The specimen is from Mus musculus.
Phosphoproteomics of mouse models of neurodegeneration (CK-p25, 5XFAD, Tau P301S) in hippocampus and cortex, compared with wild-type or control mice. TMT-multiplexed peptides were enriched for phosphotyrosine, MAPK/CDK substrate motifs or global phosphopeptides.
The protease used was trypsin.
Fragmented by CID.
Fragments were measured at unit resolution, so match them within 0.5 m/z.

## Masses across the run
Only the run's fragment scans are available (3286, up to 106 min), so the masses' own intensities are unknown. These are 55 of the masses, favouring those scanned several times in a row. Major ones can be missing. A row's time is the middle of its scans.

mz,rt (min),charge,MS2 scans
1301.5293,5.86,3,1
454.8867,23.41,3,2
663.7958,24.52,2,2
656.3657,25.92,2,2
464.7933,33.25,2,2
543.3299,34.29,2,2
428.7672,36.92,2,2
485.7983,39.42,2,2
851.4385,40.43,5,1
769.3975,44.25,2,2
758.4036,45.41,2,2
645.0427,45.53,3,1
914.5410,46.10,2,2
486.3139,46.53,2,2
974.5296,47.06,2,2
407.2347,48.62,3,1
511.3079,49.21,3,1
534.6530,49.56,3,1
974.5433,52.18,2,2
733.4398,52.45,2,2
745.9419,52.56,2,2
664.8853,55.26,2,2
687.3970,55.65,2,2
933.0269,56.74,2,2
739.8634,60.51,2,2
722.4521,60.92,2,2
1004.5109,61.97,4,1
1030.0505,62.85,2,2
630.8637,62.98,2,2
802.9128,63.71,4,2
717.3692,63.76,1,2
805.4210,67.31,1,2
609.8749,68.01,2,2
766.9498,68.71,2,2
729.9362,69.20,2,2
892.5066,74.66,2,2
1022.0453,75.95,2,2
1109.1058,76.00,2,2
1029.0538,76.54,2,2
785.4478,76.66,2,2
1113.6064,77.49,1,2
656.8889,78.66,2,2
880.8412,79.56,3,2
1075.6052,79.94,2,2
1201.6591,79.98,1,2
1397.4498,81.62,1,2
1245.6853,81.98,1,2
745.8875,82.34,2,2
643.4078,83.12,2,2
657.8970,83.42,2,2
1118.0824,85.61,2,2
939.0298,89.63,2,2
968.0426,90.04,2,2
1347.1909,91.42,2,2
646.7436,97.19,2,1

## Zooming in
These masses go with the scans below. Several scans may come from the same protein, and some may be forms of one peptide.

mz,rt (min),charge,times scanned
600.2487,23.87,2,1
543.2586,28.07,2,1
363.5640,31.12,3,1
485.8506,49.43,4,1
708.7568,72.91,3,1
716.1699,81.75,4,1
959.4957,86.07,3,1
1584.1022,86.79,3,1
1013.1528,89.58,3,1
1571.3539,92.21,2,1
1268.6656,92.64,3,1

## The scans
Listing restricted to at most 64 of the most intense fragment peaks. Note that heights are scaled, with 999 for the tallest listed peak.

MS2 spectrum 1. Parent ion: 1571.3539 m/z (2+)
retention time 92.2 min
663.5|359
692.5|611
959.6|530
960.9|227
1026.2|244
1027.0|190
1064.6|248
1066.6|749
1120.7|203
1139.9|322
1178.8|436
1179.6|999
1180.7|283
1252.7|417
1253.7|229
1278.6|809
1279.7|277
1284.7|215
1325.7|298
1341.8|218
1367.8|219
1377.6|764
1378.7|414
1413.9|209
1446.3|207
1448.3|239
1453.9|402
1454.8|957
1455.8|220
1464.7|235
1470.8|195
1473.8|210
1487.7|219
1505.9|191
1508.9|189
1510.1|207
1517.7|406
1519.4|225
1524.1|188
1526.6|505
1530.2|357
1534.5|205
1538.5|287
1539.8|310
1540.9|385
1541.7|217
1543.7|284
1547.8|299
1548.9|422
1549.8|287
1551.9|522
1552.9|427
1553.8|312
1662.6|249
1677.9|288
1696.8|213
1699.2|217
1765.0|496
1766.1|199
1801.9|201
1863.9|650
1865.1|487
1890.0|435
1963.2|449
Interpreted peaks: 663.5 y3 +TWK[+229.1629], 1139.9 y7, 1252.7 y8 +I, 1367.8 y9 +D, 1677.9 y12 +NPV, 1765.0 y13 +S, 1863.9 y14 +V, 1963.2 y15 +V, 692.5 b4, 1066.6 b7 +C[+57.0215]TI, 1179.6 b8 +I, 1278.6 b9 +V, 1377.6 b10 +V, 1464.7 b11 +S, 1890.0 b15, 1180.7 b8 iso1, 1253.7 y8 iso1, 1279.7 b9 iso1, 1378.7 b10 iso1, 1766.1 y13 iso1
First choice: [+229.1629]-YSPDC[+57.0215]TIIVVSNPVDILTYVTWK[+229.1629]
Reliability: near certain
Competing matches: none
Protein: L-lactate dehydrogenase B chain (Ldhb, P16125)

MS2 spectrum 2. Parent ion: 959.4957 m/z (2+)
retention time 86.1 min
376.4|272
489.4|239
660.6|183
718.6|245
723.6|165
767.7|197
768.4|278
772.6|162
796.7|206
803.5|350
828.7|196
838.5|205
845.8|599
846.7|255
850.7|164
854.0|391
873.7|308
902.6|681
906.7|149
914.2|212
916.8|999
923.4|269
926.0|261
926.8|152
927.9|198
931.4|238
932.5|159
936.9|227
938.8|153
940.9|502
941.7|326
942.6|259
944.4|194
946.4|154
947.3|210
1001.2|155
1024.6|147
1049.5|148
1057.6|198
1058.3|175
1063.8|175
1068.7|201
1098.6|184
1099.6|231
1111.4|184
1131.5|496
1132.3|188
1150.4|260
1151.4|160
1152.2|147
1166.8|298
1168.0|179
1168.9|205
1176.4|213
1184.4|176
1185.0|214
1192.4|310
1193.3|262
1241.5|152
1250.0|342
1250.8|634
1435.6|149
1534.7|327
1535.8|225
Interpreted peaks: no ion series assigned
First choice: none found

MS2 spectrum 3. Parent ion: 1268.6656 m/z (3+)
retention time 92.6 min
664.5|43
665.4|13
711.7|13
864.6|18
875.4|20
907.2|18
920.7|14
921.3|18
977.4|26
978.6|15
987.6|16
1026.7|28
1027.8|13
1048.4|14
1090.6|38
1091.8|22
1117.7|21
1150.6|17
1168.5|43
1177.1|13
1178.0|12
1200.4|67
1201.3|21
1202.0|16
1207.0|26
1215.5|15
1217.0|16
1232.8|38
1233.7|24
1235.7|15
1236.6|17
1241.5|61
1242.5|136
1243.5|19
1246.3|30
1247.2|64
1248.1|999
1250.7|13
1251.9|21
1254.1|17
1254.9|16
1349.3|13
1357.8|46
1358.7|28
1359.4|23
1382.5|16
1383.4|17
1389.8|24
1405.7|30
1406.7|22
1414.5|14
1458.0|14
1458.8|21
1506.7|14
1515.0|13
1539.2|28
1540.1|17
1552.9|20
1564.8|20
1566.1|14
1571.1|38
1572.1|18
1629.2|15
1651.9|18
Interpreted peaks: 1090.6 y9, 1200.4 y18(2+), 1571.1 y25(2+), 664.5 b4, 977.4 b7 +EAI, 1405.7 b11, 1357.8 b20(2+), 665.4 b4 iso1, 1091.8 y9 iso1, 1406.7 b11 iso1
First choice: [+229.1629]-TAFDEAIAELDTLNEESYK[+229.1629]DSTLIM[+15.9949]QLLR
Reliability: very likely
Competing matches: none
Protein: 14-3-3 protein beta/alpha (Ywhab, Q9CQV8)

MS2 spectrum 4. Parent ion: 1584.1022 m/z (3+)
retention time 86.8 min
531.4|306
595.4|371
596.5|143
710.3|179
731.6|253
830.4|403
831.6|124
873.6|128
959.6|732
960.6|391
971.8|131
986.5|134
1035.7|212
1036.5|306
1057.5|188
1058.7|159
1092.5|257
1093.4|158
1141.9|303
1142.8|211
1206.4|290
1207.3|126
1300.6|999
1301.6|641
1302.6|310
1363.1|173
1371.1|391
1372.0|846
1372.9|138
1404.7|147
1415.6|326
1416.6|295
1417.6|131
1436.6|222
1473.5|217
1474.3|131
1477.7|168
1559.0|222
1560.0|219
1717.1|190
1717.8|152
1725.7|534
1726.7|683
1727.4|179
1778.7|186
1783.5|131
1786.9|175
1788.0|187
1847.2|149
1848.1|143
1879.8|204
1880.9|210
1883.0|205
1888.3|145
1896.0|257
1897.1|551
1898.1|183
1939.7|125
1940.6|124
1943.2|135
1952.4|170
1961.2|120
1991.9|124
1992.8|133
Interpreted peaks: 595.4 y4, 710.3 y5 +D, 873.6 y6 +Y, 986.5 y7 +L, 1057.5 y8 +A, 1300.6 y10 +NE, 1415.6 y11 +D, 1778.7 y14 +YSI, 1879.8 y15 +T, 1473.5 y24(2+), 1896.0 y32(2+), 531.4 b3 +[+229.1629]-VSD, 731.6 b5 +TV, 830.4 b6 +V, 959.6 b7 +E, 971.8 b16(2+), 1035.7 b17(2+) +Q, 1092.5 b18(2+) +L, 1141.9 b19(2+) +V, 1206.4 b20(2+) +E, 1371.1 b23(2+) +NTD, 1725.7 b29(2+), 1847.2 b31(2+) +NE, 1991.9 y16-NH3, 1786.9 b15-H2O, 1559.0 b26-H2O(2+), 1404.7 b11 or y23(2+), 596.5 y4 iso1, 831.6 b6 iso1, 960.6 b7 iso1, 1058.7 y8 iso1, 1301.6 y10 iso1, 1416.6 y11 iso1, 1788.0 b15-H2O iso1, 1880.9 y15 iso1, 1992.8 y16-NH3 iso1
First choice: [+229.1629]-VSDTVVEPYNATLSVHQLVENTDETYSIDNEALYDIC[+57.0215]FR with an M+1 precursor
Reliability: likely
Competing matches: [+229.1629]-VSDTVVEPYNATLSVHQ[+0.9840]LVENTDETYSIDNEALYDIC[+57.0215]FR, long shot
Protein: Tubulin beta-2A chain (Tubb2a, Q7TMM9)

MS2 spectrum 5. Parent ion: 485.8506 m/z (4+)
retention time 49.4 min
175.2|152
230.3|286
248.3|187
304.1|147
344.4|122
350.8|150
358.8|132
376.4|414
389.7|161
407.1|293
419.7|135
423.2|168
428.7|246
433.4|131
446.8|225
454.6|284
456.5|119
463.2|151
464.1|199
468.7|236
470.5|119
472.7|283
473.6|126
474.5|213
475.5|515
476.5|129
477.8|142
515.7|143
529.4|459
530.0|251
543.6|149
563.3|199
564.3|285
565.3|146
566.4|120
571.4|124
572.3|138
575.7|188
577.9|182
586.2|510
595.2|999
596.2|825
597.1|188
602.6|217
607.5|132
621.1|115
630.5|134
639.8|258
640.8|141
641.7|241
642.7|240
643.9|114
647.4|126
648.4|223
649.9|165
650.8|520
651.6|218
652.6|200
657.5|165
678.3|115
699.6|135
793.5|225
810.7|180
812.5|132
Interpreted peaks: 376.4 y1 +K[+229.1629], 657.5 y4 +PAI, 564.3 y6(2+) +LK[+229.1629], 621.1 y7(2+) +I, 350.8 b2(2+) +[+229.1629]-K[+229.1629]L, 464.1 b4(2+) +IL
First choice: [+229.1629]-K[+229.1629]LILK[+229.1629]PAIK[+229.1629]
Reliability: very likely
Competing matches: none
Protein: Microtubule-associated protein 2 (Map2, P20357)

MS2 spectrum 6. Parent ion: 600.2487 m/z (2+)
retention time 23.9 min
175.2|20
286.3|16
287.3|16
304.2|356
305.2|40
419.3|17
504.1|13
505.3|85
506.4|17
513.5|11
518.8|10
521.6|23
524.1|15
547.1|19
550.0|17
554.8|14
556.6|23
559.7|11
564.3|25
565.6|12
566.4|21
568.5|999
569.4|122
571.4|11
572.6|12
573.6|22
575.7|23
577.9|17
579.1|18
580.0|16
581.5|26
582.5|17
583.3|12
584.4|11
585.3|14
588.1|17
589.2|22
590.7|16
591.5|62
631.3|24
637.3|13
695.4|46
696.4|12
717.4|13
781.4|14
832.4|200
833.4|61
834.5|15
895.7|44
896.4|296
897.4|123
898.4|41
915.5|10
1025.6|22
Interpreted peaks: 304.2 y2 +ER, 695.4 y5 +M[+15.9949]ED, 505.3 b2 +[+229.1629]-C[+57.0215]D, 896.4 b5 +M[+15.9949]ED, 1025.6 b6 +E, 591.5 p-H2O(2+), 506.4 b2 iso1, 696.4 y5 iso1, 897.4 b5 iso1
First choice: [+229.1629]-C[+57.0215]DM[+15.9949]EDER
Reliability: very likely
Competing matches: none
Protein: Ras-related protein Rab-3A (Rab3a, P63011) (or a close relative)

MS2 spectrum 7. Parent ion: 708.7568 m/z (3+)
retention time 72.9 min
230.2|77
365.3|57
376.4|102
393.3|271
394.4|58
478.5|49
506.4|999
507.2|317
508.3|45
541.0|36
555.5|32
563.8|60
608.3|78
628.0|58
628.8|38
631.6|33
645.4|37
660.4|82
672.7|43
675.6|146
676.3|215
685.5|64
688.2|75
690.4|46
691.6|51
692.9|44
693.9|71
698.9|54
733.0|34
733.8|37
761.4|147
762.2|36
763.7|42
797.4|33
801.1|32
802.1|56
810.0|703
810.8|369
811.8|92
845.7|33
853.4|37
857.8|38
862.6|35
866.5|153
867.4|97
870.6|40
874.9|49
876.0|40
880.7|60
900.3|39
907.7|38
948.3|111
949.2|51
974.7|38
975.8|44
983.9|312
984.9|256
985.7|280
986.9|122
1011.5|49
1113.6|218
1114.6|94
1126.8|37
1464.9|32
Interpreted peaks: 376.4 y1 +K[+229.1629], 880.7 y3 +FK[+229.1629], 1126.8 y5 +DM, 628.0 y6(2+) +Q, 1464.9 y8 +PL, 733.0 y8(2+), 761.4 y9(2+) +G, 810.0 y10(2+) +P, 393.3 b1 +[+229.1629]-Y, 506.4 b2 +L, 660.4 b4 +PG, 870.6 b6 +PL, 1113.6 b8 +QD, 675.6 y7-H2O(2+), 365.3 a1, 394.4 b1 iso1, 507.2 b2 iso1, 1114.6 b8 iso1
First choice: [+229.1629]-YLPGPLQDMFK[+229.1629]K[+229.1629]
Reliability: near certain
Competing matches: none
Protein: Complexin-2 (Cplx2, P84086) (or a close relative)

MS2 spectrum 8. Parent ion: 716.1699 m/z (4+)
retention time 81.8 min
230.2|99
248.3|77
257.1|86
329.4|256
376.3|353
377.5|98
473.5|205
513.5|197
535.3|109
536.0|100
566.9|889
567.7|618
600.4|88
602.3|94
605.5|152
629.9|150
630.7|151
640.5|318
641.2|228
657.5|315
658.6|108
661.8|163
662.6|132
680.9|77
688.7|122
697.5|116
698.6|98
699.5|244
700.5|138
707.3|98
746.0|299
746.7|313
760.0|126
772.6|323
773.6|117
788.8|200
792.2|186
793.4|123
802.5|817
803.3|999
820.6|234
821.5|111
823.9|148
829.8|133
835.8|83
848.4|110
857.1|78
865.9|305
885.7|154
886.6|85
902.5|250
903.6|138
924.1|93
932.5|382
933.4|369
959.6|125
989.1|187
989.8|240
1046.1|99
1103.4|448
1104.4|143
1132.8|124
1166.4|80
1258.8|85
Interpreted peaks: 376.3 y1 +K[+229.1629], 513.5 y2 +H, 600.4 y3 +S, 657.5 y4 +G, 329.4 y4(2+), 772.6 y5 +D, 885.7 y6 +I, 1258.8 y9 +PYL, 629.9 y9(2+), 792.2 y12(2+) +PNL, 865.9 y13(2+) +F, 1132.8 b6, 566.9 b6(2+), 640.5 b7(2+) +F, 746.0 b9(2+) +PN, 802.5 b10(2+) +L, 932.5 b12(2+) +PY, 989.1 b13(2+) +L, 1046.1 b14(2+) +I, 1103.4 b15(2+) +D, 248.3 y2-H2O(2+), 1166.4 b17-H2O(2+), 658.6 y4 iso1, 773.6 y5 iso1, 886.6 y6 iso1
First choice: [+229.1629]-FK[+229.1629]LGLDFPNLPYLIDGSHK[+229.1629]
Reliability: near certain
Competing matches: none
Protein: Glutathione S-transferase Mu 1 (Gstm1, P10649) (or a close relative)

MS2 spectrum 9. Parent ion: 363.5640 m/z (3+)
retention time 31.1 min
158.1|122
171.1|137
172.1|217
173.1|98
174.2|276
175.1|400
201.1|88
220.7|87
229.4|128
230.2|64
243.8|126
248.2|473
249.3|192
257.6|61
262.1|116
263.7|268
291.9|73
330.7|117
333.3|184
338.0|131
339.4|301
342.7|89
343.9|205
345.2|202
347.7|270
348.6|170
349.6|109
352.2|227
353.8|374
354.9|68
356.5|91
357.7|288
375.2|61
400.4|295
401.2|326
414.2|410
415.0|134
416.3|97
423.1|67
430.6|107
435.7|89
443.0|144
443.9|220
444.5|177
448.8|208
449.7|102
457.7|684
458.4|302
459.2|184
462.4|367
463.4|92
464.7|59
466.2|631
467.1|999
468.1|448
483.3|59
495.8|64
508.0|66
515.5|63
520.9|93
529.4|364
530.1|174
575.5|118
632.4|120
Interpreted peaks: 175.1 y1 +R, 262.1 y2 +S, 345.2 y6(2+), 400.4 b2 +[+229.1629]-IG, 414.2 b6(2+), 457.7 b7(2+) +S, 357.7 p-H2O(3+)
First choice: [+229.1629]-IGLARSSR
Reliability: very likely
Competing matches: none
Protein: CLIP-associating protein 1 (Clasp1, Q80TV8)

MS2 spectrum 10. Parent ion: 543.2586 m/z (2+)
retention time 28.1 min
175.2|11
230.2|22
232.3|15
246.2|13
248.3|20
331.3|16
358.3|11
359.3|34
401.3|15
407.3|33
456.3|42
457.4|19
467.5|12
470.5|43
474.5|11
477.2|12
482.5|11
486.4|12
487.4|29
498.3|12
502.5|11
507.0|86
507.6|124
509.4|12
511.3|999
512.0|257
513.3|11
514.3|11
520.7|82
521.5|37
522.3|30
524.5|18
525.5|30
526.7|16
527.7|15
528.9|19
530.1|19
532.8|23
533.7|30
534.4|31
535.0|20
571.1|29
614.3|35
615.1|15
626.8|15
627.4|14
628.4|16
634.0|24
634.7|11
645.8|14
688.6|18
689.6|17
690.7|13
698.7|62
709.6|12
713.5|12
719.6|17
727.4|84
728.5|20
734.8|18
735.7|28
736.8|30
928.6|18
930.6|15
Interpreted peaks: no ion series assigned
First choice: unidentified

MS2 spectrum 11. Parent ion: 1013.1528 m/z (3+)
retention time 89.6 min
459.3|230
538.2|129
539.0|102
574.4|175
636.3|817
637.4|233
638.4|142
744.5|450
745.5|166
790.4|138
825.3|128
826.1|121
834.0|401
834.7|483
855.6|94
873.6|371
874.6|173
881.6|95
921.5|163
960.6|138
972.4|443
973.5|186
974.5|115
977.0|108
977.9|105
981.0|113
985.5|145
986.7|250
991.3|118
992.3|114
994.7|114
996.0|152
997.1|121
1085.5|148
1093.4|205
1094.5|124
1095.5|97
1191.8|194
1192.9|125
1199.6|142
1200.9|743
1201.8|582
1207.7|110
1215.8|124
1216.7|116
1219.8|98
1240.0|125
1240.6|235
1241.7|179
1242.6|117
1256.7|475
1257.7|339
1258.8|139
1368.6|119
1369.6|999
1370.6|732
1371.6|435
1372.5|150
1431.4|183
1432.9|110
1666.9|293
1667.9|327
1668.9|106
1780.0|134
Interpreted peaks: no ion series assigned
First choice: unassigned

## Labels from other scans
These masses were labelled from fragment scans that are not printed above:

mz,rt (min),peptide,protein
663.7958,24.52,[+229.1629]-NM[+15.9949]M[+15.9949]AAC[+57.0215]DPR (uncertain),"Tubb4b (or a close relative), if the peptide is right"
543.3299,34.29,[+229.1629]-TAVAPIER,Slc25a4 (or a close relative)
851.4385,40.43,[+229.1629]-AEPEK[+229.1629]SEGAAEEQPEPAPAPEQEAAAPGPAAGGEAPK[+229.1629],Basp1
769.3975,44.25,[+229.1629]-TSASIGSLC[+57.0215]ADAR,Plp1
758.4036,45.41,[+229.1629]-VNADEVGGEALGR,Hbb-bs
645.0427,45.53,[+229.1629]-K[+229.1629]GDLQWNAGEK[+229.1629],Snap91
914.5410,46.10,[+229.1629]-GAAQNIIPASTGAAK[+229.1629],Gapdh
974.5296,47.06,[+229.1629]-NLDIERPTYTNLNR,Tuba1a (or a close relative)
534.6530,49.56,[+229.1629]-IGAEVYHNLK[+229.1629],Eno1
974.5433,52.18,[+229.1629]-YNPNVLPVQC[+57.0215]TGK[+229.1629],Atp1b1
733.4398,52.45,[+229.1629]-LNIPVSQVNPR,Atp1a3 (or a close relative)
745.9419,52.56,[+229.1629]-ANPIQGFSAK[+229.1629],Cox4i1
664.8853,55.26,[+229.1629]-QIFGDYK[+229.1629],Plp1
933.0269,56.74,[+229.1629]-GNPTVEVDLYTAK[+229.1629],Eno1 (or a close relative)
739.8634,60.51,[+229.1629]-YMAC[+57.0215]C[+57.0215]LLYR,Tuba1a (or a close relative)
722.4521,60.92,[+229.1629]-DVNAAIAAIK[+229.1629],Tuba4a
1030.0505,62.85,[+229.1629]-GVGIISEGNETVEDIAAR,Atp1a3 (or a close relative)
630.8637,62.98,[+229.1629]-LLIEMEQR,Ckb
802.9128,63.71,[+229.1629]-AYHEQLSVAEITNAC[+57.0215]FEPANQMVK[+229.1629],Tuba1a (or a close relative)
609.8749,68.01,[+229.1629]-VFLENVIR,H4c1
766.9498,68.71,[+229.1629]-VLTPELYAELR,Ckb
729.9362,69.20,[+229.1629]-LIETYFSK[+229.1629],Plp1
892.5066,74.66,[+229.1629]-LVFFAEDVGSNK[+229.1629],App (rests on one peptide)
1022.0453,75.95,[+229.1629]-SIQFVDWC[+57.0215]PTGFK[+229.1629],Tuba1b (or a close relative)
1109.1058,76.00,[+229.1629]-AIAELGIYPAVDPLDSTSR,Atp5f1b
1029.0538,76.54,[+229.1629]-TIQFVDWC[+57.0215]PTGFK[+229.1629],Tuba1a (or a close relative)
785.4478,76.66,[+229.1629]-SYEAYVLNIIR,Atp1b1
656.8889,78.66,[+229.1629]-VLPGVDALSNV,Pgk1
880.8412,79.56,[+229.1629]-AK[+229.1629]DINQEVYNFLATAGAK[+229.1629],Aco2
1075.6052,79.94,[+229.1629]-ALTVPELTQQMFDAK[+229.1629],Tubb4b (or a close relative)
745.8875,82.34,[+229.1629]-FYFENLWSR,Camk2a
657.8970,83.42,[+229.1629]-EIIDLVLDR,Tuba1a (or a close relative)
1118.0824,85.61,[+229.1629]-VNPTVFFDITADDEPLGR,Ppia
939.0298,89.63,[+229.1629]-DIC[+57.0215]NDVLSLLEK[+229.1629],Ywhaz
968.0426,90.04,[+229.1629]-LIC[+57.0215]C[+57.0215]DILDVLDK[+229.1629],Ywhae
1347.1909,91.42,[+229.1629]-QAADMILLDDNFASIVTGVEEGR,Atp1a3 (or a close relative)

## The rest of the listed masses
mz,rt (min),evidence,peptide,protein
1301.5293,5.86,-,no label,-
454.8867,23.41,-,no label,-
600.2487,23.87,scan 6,[+229.1629]-C[+57.0215]DM[+15.9949]EDER,Rab3a (or a close relative)
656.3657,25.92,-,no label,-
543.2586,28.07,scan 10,no label,-
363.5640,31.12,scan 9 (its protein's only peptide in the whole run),[+229.1629]-IGLARSSR,Clasp1 (rests on one peptide)
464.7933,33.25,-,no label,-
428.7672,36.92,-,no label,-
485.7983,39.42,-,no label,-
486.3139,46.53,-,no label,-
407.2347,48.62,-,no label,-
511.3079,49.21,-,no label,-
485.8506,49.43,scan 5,[+229.1629]-K[+229.1629]LILK[+229.1629]PAIK[+229.1629],Map2
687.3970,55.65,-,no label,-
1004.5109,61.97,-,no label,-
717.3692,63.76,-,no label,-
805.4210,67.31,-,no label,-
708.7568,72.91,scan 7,[+229.1629]-YLPGPLQDMFK[+229.1629]K[+229.1629],Cplx2 (or a close relative)
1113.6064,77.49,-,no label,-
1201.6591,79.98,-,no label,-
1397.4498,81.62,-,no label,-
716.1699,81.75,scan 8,[+229.1629]-FK[+229.1629]LGLDFPNLPYLIDGSHK[+229.1629],Gstm1 (or a close relative)
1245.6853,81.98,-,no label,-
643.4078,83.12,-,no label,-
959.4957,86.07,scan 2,no label,-
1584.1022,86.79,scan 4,[+229.1629]-VSDTVVEPYNATLSVHQLVENTDETYSIDNEALYDIC[+57.0215]FR with an M+1 precursor (uncertain),Tubb2a
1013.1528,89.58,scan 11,no label,-
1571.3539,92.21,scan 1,[+229.1629]-YSPDC[+57.0215]TIIVVSNPVDILTYVTWK[+229.1629],Ldhb
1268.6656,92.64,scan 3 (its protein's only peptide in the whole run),[+229.1629]-TAFDEAIAELDTLNEESYK[+229.1629]DSTLIM[+15.9949]QLLR,Ywhab (rests on one peptide)
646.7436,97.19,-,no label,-